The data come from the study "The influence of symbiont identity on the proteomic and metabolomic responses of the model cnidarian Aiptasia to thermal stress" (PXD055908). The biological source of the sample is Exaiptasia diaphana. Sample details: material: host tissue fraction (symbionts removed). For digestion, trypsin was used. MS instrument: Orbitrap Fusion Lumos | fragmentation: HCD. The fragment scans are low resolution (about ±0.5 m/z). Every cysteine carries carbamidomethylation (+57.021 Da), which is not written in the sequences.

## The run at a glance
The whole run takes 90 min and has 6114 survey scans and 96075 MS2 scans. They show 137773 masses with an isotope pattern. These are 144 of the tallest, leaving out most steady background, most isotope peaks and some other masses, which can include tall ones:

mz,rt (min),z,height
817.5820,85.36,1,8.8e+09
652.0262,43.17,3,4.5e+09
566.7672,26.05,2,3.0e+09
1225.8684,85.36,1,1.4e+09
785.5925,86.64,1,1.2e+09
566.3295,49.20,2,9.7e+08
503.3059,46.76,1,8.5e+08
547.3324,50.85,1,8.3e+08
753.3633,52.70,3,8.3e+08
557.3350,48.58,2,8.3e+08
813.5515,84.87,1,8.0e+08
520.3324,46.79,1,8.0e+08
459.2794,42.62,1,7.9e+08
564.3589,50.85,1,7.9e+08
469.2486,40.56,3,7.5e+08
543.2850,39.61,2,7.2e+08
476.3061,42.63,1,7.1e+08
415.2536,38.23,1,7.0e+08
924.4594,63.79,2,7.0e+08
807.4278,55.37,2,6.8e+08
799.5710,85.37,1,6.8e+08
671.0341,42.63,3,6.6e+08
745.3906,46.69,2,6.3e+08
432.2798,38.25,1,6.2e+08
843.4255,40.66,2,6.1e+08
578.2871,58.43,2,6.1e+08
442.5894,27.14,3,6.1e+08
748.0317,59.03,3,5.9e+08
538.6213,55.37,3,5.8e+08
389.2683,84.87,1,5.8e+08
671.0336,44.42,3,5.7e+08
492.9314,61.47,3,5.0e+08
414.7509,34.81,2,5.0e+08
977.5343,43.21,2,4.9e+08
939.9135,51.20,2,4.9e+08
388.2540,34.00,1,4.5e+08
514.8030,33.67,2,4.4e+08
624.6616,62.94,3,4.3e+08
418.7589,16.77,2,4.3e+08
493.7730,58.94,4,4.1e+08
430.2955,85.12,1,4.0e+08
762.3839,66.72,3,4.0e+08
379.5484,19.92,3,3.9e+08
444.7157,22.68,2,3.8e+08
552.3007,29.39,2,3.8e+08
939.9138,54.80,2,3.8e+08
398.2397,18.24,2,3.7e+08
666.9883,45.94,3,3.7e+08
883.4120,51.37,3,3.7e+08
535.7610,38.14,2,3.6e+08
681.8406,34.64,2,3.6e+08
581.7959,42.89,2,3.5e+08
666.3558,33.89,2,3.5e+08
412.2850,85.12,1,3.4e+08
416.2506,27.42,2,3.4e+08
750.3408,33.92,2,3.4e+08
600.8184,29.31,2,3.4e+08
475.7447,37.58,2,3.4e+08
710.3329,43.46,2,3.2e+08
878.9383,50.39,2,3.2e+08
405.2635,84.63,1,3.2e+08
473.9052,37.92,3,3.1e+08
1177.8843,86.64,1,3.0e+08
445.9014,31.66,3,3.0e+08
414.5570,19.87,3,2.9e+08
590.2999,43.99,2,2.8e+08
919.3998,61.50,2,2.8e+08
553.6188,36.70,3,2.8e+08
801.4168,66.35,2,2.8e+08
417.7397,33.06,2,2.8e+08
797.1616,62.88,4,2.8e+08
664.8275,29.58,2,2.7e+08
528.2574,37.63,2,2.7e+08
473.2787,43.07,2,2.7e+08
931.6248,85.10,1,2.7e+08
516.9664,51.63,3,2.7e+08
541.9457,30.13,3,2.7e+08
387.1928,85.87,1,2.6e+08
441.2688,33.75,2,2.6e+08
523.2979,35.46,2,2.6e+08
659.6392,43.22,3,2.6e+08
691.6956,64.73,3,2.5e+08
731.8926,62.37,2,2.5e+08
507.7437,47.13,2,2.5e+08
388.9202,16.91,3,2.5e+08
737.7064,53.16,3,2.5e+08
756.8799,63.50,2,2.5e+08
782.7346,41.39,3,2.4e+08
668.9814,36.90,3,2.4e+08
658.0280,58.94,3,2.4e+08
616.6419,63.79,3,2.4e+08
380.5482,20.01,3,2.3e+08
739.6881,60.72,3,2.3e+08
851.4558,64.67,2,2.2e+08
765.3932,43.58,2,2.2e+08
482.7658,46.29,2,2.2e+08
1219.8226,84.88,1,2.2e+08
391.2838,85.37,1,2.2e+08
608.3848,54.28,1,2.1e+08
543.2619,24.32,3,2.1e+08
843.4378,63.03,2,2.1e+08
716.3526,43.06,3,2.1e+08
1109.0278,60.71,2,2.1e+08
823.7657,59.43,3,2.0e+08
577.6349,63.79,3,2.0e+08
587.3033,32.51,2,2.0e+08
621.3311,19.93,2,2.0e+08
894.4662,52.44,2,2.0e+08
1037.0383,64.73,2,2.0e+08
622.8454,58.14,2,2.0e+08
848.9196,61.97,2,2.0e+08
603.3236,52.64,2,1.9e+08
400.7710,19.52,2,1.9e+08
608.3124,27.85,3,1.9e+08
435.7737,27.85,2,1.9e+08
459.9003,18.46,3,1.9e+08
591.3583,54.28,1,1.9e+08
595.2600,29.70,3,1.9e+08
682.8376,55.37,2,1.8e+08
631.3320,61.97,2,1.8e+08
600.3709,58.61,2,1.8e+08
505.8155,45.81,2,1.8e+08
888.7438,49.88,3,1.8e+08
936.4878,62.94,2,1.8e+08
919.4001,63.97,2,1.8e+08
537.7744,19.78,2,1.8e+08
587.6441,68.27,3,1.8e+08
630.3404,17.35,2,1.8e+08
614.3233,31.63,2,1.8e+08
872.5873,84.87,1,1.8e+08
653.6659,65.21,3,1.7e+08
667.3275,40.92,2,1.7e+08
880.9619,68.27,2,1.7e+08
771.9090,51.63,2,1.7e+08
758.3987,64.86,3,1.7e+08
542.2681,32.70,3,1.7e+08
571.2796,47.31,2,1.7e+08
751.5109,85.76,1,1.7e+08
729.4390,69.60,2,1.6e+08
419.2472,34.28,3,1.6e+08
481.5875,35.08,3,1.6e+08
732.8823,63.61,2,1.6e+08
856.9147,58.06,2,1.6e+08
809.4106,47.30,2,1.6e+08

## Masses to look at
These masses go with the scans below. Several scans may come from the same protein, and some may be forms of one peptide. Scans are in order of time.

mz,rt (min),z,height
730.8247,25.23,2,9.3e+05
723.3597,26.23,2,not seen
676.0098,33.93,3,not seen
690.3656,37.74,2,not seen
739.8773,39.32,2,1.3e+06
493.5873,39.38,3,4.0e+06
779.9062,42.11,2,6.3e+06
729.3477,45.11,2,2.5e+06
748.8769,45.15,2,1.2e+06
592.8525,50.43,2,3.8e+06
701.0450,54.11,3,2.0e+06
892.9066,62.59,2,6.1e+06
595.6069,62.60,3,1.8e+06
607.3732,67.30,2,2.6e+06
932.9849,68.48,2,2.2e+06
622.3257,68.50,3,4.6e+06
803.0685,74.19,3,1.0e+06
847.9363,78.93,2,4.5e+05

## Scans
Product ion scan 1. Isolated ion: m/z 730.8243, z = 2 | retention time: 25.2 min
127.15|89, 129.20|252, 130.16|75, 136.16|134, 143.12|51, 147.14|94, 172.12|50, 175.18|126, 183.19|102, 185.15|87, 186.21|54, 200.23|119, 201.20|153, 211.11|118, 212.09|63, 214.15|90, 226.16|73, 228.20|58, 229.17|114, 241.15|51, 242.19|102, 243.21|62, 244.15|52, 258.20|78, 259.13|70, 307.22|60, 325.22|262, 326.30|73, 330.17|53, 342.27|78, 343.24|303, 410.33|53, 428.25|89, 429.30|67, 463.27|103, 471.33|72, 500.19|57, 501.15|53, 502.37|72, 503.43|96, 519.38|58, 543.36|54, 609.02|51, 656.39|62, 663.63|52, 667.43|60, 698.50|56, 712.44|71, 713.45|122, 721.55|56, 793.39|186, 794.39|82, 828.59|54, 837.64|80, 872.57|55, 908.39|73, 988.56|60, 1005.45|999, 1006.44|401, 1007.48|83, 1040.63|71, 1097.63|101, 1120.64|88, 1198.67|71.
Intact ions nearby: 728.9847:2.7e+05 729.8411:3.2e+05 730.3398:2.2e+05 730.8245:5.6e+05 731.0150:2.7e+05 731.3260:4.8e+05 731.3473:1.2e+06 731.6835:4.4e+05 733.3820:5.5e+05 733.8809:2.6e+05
Peak identities: 175.18 y1 +R, 463.27 y3 +CQ, 793.39 y6 +TND, 908.39 y7 +D, 1005.45 y8 +P, 503.43 y8++, 229.17 b2 +EV, 343.24 b3 +N, 211.11 b2-H2O, 325.22 b3-H2O, 201.20 a2, 428.25 a4, 794.39 y6 13C, 1006.44 y8 13C
Top hit: EVNIPDTNDCQR
Match confidence: confident

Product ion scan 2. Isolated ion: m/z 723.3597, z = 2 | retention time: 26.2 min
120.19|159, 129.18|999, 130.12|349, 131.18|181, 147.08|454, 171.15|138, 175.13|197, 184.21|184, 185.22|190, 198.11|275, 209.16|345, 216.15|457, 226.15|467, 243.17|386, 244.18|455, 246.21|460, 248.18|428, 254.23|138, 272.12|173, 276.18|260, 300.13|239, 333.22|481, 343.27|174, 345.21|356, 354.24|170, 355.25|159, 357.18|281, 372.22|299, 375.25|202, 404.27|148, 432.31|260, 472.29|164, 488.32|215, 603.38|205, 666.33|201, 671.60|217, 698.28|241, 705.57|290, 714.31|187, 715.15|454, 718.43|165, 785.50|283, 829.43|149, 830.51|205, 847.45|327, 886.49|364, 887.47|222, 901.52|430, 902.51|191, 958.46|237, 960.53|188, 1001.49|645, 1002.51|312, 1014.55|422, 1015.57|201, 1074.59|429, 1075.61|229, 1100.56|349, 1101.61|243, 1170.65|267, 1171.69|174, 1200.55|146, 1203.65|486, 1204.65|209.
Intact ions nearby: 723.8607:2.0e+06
Peak identities: 147.08 y1 +K, 246.21 y2 +V, 375.25 y3 +E, 488.32 y4 +I, 603.38 y5 +D, 718.43 y6 +D, 847.45 y7 +E, 960.53 y8 +L, 1074.59 y9 +N, 1203.65 y10 +E, 666.33 y11++ +K, 243.17 b2 +NK, 372.22 b3 +E, 958.46 b8, 1200.55 b10 +IE, 129.18 y1-H2O, 357.18 y3-H2O, 829.43 y7-H2O, 226.15 b2-NH3, 354.24 b3-H2O, 714.31 precursor-H2O++, 1075.61 y9 13C, 1204.65 y10 13C
Top hit: NKENLEDDIEVK
Match confidence: confident

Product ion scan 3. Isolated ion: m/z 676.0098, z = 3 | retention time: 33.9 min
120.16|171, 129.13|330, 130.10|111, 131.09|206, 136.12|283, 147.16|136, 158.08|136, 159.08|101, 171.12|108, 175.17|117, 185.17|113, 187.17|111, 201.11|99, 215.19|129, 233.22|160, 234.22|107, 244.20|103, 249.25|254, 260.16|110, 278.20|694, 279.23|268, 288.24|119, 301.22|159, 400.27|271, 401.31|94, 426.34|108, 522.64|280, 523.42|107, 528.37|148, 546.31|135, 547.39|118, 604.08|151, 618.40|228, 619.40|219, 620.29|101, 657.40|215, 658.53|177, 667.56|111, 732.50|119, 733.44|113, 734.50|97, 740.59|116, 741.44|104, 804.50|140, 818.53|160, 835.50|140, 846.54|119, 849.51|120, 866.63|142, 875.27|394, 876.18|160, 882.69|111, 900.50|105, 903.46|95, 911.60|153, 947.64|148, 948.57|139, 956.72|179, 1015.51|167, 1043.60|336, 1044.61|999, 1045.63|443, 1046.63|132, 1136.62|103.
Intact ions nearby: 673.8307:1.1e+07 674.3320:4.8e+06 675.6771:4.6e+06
Peak identities: 175.17 y1 +R, 400.27 y4 +PAG, 528.37 y5 +Q, 657.40 y6 +E, 900.50 y8 +NE, 1015.51 y9 +D, 818.53 y15++, 875.27 y16++ +L, 956.72 y17++ +Y, 546.31 b4, 911.60 b8, 215.19 y2-NH3, 249.25 a2, 740.59 b6 or y14++, 136.12 Imm-Y, 401.31 y4 13C
Top hit: LYLRPPNGVDNEEQPAGR with an M+1 precursor
Match confidence: confident

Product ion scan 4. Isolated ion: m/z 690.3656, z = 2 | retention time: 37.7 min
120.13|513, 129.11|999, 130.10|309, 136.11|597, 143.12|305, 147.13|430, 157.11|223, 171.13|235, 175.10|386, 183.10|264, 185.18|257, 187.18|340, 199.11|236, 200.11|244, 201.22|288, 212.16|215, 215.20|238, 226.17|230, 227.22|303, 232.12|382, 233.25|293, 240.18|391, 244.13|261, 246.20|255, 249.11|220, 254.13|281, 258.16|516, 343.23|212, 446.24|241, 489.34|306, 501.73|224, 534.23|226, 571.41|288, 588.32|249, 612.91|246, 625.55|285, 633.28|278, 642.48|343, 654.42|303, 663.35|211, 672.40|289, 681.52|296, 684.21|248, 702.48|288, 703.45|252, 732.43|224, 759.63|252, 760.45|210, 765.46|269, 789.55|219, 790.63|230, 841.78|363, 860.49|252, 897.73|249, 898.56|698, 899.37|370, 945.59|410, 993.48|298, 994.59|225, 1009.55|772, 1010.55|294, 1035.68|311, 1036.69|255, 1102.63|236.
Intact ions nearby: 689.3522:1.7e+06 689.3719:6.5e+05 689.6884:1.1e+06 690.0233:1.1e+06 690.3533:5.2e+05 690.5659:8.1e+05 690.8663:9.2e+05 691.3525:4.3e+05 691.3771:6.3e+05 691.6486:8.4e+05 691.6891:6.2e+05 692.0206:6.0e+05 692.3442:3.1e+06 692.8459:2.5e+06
Peak identities: 147.13 y1 +K, 246.20 y2 +V, 571.41 y5 +PEV, 642.48 y6 +A, 789.55 y7 +M[Oxidation], 1009.55 y9 +GY, 157.11 b2 +VG, 258.16 b3 +T, 240.18 b3-H2O, 129.11 a2, 343.23 a4, 681.52 precursor-H2O++, 136.11 Imm-Y, 1010.55 y9 13C
Top hit: VGTIGYM[Oxidation]APEVVK
Match confidence: confident

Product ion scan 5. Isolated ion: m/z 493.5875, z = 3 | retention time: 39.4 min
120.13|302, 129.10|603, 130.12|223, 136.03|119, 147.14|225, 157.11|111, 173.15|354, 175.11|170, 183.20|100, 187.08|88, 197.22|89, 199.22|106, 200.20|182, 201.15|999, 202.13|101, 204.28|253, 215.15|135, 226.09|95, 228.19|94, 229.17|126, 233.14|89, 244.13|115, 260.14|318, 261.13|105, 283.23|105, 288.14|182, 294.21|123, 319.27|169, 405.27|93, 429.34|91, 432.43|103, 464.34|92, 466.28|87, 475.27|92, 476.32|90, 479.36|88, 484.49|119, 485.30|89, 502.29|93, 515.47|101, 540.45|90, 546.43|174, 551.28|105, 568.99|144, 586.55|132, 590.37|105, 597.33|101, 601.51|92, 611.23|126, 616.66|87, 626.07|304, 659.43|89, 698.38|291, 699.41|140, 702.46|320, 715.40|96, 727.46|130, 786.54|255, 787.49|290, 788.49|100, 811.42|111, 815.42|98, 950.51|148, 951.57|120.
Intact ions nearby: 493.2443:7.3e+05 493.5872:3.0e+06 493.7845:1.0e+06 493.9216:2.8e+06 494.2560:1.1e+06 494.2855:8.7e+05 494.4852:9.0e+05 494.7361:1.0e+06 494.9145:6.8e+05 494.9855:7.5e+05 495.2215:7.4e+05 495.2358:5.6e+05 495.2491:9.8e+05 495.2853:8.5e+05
Peak identities: 147.14 y1 +K, 204.28 y2 +G, 319.27 y3 +D, 432.43 y4 +I, 546.43 y5 +N, 659.43 y6 +L, 787.49 y8 +GA, 950.51 y9 +Y, 597.33 y11++ +DK, 626.07 y12++ +G, 229.17 b2 +DL, 129.10 y1-H2O, 201.15 a2, 136.03 Imm-Y, 788.49 y8 13C
Top hit: DLGDKYGALNIDGK
Match confidence: confident

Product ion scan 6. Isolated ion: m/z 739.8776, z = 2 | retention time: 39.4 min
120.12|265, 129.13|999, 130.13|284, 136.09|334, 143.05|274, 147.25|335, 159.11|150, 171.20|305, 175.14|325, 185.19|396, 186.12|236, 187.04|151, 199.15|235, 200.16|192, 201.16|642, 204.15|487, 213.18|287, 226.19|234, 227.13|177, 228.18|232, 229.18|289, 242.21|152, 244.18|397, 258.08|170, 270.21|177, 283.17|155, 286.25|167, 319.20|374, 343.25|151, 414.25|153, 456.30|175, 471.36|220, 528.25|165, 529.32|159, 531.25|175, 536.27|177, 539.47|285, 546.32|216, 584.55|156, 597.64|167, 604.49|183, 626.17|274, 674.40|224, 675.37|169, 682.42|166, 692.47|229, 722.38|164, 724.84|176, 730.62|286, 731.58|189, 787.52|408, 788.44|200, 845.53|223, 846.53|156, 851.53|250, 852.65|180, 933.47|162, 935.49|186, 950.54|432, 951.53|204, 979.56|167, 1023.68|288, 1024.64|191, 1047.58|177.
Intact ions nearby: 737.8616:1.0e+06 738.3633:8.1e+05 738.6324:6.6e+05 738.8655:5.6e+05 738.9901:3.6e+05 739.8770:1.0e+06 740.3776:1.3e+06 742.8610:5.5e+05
The same neutral mass as scan 5, at another charge and at about the same time. Shared peaks include scan 5's b2, y1, y2, y3, y5, y8 and y9.
Peak identities: 147.25 y1 +K, 204.15 y2 +G, 319.20 y3 +D, 546.32 y5 +NI, 787.52 y8 +GAL, 950.54 y9 +Y, 682.42 y13++, 229.18 b2 +DL, 286.25 b3 +G, 692.47 b6 +DKY, 933.47 b9 +GAL, 1047.58 b10 +N, 129.13 y1-H2O, 414.25 y4-H2O, 674.40 b6-H2O, 201.16 a2, 136.09 Imm-Y, 788.44 y8 13C, 951.53 y9 13C
Top hit: DLGDKYGALNIDGK
Match confidence: confident

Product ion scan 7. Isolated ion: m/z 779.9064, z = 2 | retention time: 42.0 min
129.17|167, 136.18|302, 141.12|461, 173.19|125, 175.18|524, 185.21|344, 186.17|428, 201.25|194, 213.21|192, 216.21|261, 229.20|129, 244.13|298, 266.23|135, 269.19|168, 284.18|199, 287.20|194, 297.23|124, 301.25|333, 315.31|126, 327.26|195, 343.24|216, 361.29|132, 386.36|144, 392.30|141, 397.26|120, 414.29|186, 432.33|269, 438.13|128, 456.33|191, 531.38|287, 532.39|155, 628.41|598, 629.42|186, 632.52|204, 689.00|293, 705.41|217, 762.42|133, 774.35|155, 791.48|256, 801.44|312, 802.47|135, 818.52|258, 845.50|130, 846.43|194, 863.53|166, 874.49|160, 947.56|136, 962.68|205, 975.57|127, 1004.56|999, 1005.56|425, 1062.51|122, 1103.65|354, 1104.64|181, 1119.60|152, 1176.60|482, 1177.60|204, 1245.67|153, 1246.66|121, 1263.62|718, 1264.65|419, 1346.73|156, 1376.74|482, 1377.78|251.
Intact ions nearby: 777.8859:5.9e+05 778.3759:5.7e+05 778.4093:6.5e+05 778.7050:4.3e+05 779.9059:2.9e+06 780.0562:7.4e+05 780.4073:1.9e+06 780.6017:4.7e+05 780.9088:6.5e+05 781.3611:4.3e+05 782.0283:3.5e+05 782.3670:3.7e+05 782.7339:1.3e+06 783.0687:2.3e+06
Peak identities: 175.18 y1 +R, 705.41 y6, 818.52 y7 +I, 947.56 y8 +E, 1004.56 y9 +G, 1103.65 y10 +V, 1346.73 y12 +NE, 213.21 b2 +LV, 327.26 b3 +N, 456.33 b4 +E, 801.44 y7-NH3, 185.21 a2, 802.47 y7-NH3 13C, 1005.56 y9 13C, 1104.64 y10 13C
Top hit: LVNEVGEINTSIDR
Match confidence: confident

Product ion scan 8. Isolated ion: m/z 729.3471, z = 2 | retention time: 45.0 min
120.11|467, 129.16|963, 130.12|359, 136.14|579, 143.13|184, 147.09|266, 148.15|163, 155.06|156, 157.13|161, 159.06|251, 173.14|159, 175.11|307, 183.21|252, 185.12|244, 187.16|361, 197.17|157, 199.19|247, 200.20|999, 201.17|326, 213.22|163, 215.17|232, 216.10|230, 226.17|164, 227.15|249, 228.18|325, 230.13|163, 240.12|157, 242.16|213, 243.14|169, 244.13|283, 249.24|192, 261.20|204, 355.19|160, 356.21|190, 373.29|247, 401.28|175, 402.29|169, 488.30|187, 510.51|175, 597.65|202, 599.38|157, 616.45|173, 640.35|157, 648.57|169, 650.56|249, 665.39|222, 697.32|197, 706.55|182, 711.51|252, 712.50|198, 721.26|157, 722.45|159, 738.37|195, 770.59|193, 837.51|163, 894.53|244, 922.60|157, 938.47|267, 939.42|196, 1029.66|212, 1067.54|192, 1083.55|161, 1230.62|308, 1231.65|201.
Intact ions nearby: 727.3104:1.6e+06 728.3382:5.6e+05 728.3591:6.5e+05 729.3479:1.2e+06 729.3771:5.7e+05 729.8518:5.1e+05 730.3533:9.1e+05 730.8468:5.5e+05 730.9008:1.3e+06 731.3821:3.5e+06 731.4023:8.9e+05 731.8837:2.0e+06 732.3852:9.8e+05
Peak identities: 147.09 y1 +K, 510.51 y4 +EFS, 738.37 y6 +NN, 837.51 y7 +V, 938.47 y8 +T, 1067.54 y9 +E, 1230.62 y10 +Y, 228.18 b2 +NI, 129.16 y1-H2O, 373.29 b3-H2O, 200.20 a2, 120.11 Imm-F, 136.14 Imm-Y, 939.42 y8 13C, 1231.65 y10 13C
Top hit: NIYETVNNEFSK
Match confidence: probable

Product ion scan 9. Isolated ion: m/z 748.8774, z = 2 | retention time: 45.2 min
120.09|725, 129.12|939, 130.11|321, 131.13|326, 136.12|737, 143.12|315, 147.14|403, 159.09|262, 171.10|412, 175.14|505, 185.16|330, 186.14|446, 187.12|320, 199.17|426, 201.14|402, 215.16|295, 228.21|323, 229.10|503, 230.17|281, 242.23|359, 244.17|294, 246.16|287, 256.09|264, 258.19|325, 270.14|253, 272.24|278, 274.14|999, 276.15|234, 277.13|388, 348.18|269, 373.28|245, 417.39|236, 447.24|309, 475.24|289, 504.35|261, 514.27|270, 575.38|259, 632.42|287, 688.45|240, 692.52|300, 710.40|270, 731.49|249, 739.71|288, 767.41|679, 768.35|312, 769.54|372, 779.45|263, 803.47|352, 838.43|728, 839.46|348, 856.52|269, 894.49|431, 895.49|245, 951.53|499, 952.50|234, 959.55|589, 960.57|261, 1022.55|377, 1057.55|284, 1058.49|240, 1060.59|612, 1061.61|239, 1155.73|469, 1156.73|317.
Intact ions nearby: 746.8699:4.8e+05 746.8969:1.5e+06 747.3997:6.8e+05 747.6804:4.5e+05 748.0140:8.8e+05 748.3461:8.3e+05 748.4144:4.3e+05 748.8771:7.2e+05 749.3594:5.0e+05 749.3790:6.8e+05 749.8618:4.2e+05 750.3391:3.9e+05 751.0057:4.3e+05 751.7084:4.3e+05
Peak identities: 175.14 y1 +R, 710.40 y6, 767.41 y7 +G, 838.43 y8 +A, 951.53 y9 +L, 1022.55 y10 +A, 199.17 b2 +VV, 475.24 b4 +FE, 215.16 y2-NH3, 856.52 b9-H2O, 171.10 a2, 120.09 Imm-F, 136.12 Imm-Y, 768.35 y7 13C, 839.46 y8 13C, 952.50 y9 13C
Top hit: VVFEALAGSNYNGR
Match confidence: confident

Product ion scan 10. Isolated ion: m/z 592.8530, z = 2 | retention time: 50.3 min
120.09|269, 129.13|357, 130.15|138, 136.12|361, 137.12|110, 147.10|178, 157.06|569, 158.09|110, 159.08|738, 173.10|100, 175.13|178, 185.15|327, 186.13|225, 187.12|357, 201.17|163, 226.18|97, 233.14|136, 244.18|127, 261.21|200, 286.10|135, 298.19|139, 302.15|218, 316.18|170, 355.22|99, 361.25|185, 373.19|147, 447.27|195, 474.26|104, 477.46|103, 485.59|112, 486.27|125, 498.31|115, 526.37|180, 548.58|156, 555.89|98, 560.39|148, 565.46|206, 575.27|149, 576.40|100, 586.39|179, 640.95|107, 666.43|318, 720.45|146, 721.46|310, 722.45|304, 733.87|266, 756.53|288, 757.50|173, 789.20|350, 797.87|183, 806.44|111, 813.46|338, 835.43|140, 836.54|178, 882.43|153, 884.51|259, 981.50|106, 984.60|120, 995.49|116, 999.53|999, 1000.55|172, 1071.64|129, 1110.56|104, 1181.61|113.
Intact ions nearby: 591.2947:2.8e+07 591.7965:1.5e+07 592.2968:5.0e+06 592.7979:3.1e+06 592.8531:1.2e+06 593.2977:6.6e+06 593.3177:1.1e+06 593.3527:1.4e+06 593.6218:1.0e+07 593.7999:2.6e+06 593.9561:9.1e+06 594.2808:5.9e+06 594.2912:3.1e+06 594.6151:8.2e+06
Peak identities: 175.13 y1 +R, 586.39 y5, 756.53 y7 +GL, 984.60 y9 +DL, 1071.64 y10 +S, 201.17 b2 +IS, 316.18 b3 +D, 486.27 b5 +LG, 157.06 y1-H2O, 498.31 y4-NH3, 298.19 b3-H2O, 173.10 a2, 757.50 y7 13C
Top hit: ISDLGLAVQIR
Match confidence: probable

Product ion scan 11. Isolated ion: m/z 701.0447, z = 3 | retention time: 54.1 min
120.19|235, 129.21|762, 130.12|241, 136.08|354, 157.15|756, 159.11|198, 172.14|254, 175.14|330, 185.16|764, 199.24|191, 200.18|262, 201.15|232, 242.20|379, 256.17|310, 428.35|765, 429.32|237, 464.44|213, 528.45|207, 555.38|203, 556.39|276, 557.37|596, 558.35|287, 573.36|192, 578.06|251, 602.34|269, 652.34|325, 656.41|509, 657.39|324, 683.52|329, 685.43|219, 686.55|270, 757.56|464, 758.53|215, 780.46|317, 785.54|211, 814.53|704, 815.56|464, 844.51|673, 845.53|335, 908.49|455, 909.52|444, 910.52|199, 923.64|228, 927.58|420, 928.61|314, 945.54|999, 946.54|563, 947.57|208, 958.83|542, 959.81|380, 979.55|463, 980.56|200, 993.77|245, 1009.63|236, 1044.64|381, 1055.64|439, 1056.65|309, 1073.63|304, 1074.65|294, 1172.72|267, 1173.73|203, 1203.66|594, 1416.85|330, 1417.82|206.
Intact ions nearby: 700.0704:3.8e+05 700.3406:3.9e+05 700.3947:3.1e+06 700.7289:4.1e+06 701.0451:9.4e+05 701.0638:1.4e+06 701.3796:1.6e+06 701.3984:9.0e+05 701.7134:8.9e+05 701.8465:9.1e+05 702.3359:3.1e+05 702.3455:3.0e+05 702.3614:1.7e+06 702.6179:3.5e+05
Peak identities: 175.14 y1 +R, 652.34 y5, 780.46 y6 +Q, 908.49 y7 +Q, 979.55 y8 +A, 1416.85 y12, 923.64 y16++, 958.83 y17++ +A, 185.16 b2 +AL, 256.17 b3 +A, 428.35 b5 +AT, 557.37 b6 +E, 685.43 b7 +K, 1009.63 b10 +PLN, 157.15 a2 or y1-H2O, 120.19 Imm-F, 429.32 b5 13C, 558.35 b6 13C, 980.56 y8 13C, 1417.82 y12 13C
Top hit: ALAATEKPLNIAQQCLGFR
Match confidence: confident

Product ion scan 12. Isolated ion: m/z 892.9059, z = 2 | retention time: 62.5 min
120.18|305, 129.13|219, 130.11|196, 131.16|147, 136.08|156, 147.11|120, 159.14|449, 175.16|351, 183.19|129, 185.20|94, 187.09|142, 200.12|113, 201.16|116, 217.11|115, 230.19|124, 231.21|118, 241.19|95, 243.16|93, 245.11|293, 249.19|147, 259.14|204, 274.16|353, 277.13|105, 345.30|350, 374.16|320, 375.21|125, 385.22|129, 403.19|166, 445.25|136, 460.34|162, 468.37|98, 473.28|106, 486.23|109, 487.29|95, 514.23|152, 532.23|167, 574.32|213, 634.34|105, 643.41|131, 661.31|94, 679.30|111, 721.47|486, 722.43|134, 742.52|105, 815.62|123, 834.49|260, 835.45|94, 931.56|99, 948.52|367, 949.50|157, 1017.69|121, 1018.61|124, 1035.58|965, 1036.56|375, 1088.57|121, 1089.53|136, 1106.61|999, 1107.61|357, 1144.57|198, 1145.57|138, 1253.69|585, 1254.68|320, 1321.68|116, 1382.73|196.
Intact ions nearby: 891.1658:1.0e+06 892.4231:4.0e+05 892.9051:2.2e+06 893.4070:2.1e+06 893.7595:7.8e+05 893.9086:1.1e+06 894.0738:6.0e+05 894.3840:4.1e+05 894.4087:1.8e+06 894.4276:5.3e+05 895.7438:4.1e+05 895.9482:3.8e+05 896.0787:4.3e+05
Peak identities: 175.16 y1 +R, 345.30 y3 +AV, 460.34 y4 +D, 574.32 y5 +N, 721.47 y6 +F, 834.49 y7 +L, 948.52 y8 +N, 1035.58 y9 +S, 1106.61 y10 +A, 1253.69 y11 +F, 1382.73 y12 +E, 159.14 b2 +SA, 403.19 b4 +DE, 532.23 b5 +E, 679.30 b6 +F, 1088.57 y10-H2O, 1089.53 y10-NH3, 385.22 b4-H2O, 514.23 b5-H2O, 661.31 b6-H2O, 274.16 b3 or y2, 120.18 Imm-F, 722.43 y6 13C, 835.45 y7 13C, 949.50 y8 13C, 1036.56 y9 13C, 1107.61 y10 13C, 1254.68 y11 13C
Top hit: SADEEFASNLFNDAVR
Match confidence: confident

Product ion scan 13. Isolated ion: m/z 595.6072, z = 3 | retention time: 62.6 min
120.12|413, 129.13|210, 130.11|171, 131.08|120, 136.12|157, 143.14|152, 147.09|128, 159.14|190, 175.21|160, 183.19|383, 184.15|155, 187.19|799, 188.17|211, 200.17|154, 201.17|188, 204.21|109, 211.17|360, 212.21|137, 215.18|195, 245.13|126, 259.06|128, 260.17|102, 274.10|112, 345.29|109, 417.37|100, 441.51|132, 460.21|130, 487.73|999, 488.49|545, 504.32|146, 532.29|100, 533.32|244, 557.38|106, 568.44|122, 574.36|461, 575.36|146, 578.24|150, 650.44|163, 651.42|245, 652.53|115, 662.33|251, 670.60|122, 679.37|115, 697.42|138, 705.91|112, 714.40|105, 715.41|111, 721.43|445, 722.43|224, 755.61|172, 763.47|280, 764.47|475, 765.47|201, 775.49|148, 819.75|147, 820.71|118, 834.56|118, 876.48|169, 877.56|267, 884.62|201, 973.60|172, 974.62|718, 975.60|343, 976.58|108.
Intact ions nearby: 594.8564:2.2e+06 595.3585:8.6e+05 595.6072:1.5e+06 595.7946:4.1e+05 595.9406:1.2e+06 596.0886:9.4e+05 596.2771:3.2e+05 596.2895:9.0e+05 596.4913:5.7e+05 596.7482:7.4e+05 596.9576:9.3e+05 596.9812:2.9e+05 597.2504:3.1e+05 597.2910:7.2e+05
The same neutral mass as scan 12, in a different charge state and at about the same time. Shared peaks include scan 12's b5, b6, y1, y3, y4, y5, y6 and y7.
Peak identities: 175.21 y1 +R, 345.29 y3 +AV, 460.21 y4 +D, 574.36 y5 +N, 721.43 y6 +F, 834.56 y7 +L, 159.14 b2 +SA, 532.29 b5 +DEE, 679.37 b6 +F, 274.10 b3 or y2, 120.12 Imm-F, 575.36 y5 13C, 722.43 y6 13C
Top hit: SADEEFASNLFNDAVR
Match confidence: confident

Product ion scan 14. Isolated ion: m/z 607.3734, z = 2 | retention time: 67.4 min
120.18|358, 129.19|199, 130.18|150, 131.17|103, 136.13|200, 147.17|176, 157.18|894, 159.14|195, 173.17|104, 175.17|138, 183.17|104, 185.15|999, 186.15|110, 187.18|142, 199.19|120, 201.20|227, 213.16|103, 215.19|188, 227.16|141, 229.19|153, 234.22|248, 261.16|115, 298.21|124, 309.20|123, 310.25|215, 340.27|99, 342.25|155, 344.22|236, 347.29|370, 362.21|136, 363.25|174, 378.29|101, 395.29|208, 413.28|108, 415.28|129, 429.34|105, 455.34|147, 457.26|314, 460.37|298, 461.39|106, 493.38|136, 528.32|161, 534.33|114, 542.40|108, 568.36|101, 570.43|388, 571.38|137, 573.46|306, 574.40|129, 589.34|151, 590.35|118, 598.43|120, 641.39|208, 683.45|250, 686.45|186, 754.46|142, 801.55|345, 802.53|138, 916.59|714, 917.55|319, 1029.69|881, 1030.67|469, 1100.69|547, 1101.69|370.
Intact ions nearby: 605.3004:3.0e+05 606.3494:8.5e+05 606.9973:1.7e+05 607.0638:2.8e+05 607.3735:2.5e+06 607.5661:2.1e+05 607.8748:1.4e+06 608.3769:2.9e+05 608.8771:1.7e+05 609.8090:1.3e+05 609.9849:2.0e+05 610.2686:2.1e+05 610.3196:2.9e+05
Peak identities: 147.17 y1 +K, 234.22 y2 +S, 347.29 y3 +L, 460.37 y4 +I, 573.46 y5 +L, 686.45 y6 +I, 801.55 y7 +D, 916.59 y8 +D, 1029.69 y9 +L, 1100.69 y10 +A, 185.15 b2 +IA, 298.21 b3 +L, 413.28 b4 +D, 528.32 b5 +D, 641.39 b6 +I, 754.46 b7 +L, 129.19 y1-H2O, 395.29 b4-H2O, 157.18 a2, 598.43 precursor-H2O++, 461.39 y4 13C, 574.40 y5 13C, 802.53 y7 13C, 917.55 y8 13C, 1030.67 y9 13C, 1101.69 y10 13C
Top hit: IALDDILILSK
Match confidence: confident

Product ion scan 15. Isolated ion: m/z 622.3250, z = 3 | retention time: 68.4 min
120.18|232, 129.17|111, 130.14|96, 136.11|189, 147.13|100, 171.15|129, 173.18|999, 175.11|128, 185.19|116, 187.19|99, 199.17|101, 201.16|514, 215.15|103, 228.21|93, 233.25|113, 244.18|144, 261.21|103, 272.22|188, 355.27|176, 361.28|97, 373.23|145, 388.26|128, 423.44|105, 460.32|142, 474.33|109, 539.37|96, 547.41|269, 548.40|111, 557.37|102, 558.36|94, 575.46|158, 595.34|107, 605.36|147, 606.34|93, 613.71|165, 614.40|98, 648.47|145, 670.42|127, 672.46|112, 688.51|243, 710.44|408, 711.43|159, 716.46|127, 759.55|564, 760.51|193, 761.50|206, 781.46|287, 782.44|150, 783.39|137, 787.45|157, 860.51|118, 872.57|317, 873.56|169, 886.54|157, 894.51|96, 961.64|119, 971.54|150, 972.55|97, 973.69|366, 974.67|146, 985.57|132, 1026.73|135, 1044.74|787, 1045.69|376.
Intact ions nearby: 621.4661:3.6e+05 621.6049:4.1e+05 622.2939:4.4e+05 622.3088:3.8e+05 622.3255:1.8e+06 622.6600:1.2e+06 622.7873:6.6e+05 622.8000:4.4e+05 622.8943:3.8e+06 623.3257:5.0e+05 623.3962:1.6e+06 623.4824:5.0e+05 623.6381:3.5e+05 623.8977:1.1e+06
Peak identities: 175.11 y1 +R, 361.28 y3 +VS, 460.32 y4 +V, 547.41 y5 +S, 710.44 y6 +Y, 781.46 y7 +A, 894.51 y8 +I, 171.15 b2 +VA, 228.21 b3 +G, 670.42 b7, 971.54 b10 +TAE, 244.18 y2-H2O, 136.11 Imm-Y, 548.40 y5 13C, 711.43 y6 13C, 782.44 y7 13C, 972.55 b10 13C
Top hit: VAGVLDDTAEIAYSVVSR
Match confidence: confident

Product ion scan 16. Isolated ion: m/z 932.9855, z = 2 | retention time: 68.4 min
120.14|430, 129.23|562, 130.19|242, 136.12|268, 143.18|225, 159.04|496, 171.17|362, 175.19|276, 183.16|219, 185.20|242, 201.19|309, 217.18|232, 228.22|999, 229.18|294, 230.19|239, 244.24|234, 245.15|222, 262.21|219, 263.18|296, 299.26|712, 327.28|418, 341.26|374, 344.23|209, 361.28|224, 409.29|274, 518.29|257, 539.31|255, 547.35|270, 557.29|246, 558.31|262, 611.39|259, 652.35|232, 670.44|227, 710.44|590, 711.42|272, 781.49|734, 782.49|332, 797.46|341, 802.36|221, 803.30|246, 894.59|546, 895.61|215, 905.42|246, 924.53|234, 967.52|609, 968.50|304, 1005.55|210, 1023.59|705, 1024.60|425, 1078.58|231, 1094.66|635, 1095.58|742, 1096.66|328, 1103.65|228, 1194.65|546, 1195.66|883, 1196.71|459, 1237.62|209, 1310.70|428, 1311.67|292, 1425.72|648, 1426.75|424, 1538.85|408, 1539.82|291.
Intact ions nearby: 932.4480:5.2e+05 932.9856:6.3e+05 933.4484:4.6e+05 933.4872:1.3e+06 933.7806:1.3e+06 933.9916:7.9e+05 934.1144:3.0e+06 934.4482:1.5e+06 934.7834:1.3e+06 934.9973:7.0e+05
Same neutral mass as scan 15, in a different charge state and at about the same time. Shared peaks include that scan's b3, b7, y1, y3, y5, y6, y7 and y8.
Peak identities: 175.19 y1 +R, 262.21 y2 +S, 361.28 y3 +V, 547.35 y5 +SV, 710.44 y6 +Y, 781.49 y7 +A, 894.59 y8 +I, 1023.59 y9 +E, 1094.66 y10 +A, 1195.66 y11 +T, 1310.70 y12 +D, 1425.72 y13 +D, 1538.85 y14 +L, 171.17 b2 +VA, 228.22 b3 +G, 327.28 b4 +V, 670.44 b7 +LDD, 244.24 y2-H2O, 344.23 y3-NH3, 1005.55 y9-H2O, 652.35 b7-H2O, 143.18 a2, 299.26 a4, 136.12 Imm-Y, 711.42 y6 13C, 782.49 y7 13C, 895.61 y8 13C, 1024.60 y9 13C, 1196.71 y11 13C, 1311.67 y12 13C, 1426.75 y13 13C, 1539.82 y14 13C
Top hit: VAGVLDDTAEIAYSVVSR
Match confidence: confident

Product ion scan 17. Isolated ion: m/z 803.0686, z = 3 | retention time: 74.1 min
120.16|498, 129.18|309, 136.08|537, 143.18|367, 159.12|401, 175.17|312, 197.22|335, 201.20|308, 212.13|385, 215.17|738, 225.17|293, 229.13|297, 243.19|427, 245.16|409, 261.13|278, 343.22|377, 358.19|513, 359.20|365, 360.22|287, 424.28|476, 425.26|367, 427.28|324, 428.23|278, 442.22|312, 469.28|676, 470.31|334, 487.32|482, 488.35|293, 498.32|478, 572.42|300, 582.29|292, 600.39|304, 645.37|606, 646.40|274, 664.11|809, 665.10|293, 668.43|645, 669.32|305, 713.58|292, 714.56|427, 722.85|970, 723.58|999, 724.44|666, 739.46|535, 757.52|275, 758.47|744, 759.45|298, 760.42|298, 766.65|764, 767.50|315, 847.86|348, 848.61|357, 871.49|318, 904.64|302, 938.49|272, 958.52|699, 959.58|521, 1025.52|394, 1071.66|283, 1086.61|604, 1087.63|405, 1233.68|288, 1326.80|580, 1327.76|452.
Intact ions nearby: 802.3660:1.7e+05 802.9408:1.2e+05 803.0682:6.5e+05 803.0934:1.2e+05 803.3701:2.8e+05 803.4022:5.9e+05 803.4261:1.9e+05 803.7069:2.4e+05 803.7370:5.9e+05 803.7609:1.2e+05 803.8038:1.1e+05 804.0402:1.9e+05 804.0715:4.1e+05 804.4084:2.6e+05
Peak identities: 175.17 y1 +R, 427.28 y3 +HD, 498.32 y4 +A, 645.37 y5 +F, 758.47 y6 +L, 871.49 y7 +L, 958.52 y8 +S, 1086.61 y9 +Q, 1233.68 y10 +F, 722.85 y12++ +PN, 766.65 y13++ +S, 847.86 y14++ +Y, 904.64 y15++ +I, 243.19 b2 +EL, 487.32 b4 +ED, 600.39 b5 +L, 713.58 b6 +I, 757.52 y13-H2O++, 225.17 b2-H2O, 469.28 b4-H2O, 582.29 b5-H2O, 215.17 a2, 120.16 Imm-F, 136.08 Imm-Y, 646.40 y5 13C, 759.45 y6 13C, 959.58 y8 13C, 1087.63 y9 13C
Top hit: ELEDLIYSPNFQSLLFAHDR
Match confidence: confident

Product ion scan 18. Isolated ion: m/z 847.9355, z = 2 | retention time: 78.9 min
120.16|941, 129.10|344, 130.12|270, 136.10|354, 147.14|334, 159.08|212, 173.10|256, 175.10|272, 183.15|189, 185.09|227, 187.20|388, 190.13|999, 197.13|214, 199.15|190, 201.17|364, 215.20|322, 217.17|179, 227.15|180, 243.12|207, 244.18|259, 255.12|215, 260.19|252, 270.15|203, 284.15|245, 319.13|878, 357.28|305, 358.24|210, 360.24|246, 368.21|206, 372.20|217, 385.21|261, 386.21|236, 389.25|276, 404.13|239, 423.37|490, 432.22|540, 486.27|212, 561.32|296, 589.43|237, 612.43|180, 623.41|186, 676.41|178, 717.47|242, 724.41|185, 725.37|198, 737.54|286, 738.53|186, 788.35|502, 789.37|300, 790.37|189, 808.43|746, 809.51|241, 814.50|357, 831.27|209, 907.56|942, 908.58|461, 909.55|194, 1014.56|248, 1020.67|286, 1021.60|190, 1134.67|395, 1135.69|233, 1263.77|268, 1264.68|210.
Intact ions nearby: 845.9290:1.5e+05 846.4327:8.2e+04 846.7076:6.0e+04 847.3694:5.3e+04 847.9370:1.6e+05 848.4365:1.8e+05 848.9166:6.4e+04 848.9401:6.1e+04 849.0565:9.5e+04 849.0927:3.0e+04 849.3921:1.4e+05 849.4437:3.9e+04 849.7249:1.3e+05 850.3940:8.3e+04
Peak identities: 147.14 y1 +K, 260.19 y2 +I, 423.37 y3 +Y, 623.41 y5 +TV, 737.54 y6 +N, 808.43 y7 +A, 907.56 y8 +V, 1020.67 y9 +I, 1134.67 y10 +N, 1263.77 y11 +E, 190.13 b1 +[Acetyl]-M[Oxidation], 319.13 b2 +E, 432.22 b3 +L, 561.32 b4 +E, 788.35 b6 +NI, 129.10 y1-H2O, 243.12 y2-NH3, 404.13 a3, 136.10 Imm-Y, 789.37 b6 13C, 809.51 y7 13C, 908.58 y8 13C, 1021.60 y9 13C, 1135.69 y10 13C, 1264.68 y11 13C
Top hit: [Acetyl]-M[Oxidation]ELENIVANTVYIK
Match confidence: confident

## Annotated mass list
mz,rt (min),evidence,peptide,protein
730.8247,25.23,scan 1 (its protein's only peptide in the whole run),EVNIPDTNDCQR,Uncharacterized protein (A0A913Y8Z2) (rests on one peptide)
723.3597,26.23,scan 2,NKENLEDDIEVK,Tektin (A0A913XQZ3)
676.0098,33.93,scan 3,LYLRPPNGVDNEEQPAGR with an M+1 precursor,G protein-coupled receptor kinase (A0A913XMY9)
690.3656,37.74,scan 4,VGTIGYM[Oxidation]APEVVK,G protein-coupled receptor kinase (A0A913XMY9)
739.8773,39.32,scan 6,DLGDKYGALNIDGK,Tektin (A0A913XQZ3)
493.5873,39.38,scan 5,DLGDKYGALNIDGK,Tektin (A0A913XQZ3)
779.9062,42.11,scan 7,LVNEVGEINTSIDR,Tektin (A0A913XQZ3)
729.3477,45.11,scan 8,NIYETVNNEFSK,Tektin (A0A913XQZ3)
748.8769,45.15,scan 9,VVFEALAGSNYNGR,Deleted in malignant brain tumors 1 protein-like (A0A913YMY8)
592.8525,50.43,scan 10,ISDLGLAVQIR,G protein-coupled receptor kinase (A0A913XMY9)
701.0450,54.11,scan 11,ALAATEKPLNIAQQCLGFR,Tektin (A0A913XQZ3)
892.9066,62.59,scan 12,SADEEFASNLFNDAVR,G protein-coupled receptor kinase (A0A913XMY9)
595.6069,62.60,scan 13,SADEEFASNLFNDAVR,G protein-coupled receptor kinase (A0A913XMY9)
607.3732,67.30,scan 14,IALDDILILSK,Deleted in malignant brain tumors 1 protein-like (A0A913YMY8)
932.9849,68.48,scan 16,VAGVLDDTAEIAYSVVSR,G protein-coupled receptor kinase (A0A913XMY9)
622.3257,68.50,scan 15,VAGVLDDTAEIAYSVVSR,G protein-coupled receptor kinase (A0A913XMY9)
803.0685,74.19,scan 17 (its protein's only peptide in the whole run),ELEDLIYSPNFQSLLFAHDR,MAGUK p55 subfamily member 5-like (A0A913X0G0) (rests on one peptide)
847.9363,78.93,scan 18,[Acetyl]-M[Oxidation]ELENIVANTVYIK,G protein-coupled receptor kinase (A0A913XMY9)

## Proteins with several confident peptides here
- Scans 2, 5, 6, 7, 8 and 11: 5 peptides of Tektin (A0A913XQZ3). These scans cover residues 180-198, 253-266, 334-345, 416-429 and 447-458 of its 481 residues.
- Scans 3, 4, 10, 12, 13, 15, 16 and 18: 6 peptides of G protein-coupled receptor kinase (A0A913XMY9). These scans cover residues 1-14, 106-157, 337-347 and 356-368 of its 570 residues.
- Scans 9 and 14: 2 peptides of Deleted in malignant brain tumors 1 protein-like (A0A913YMY8). These scans cover residues 1106-1130 of its 1729 residues.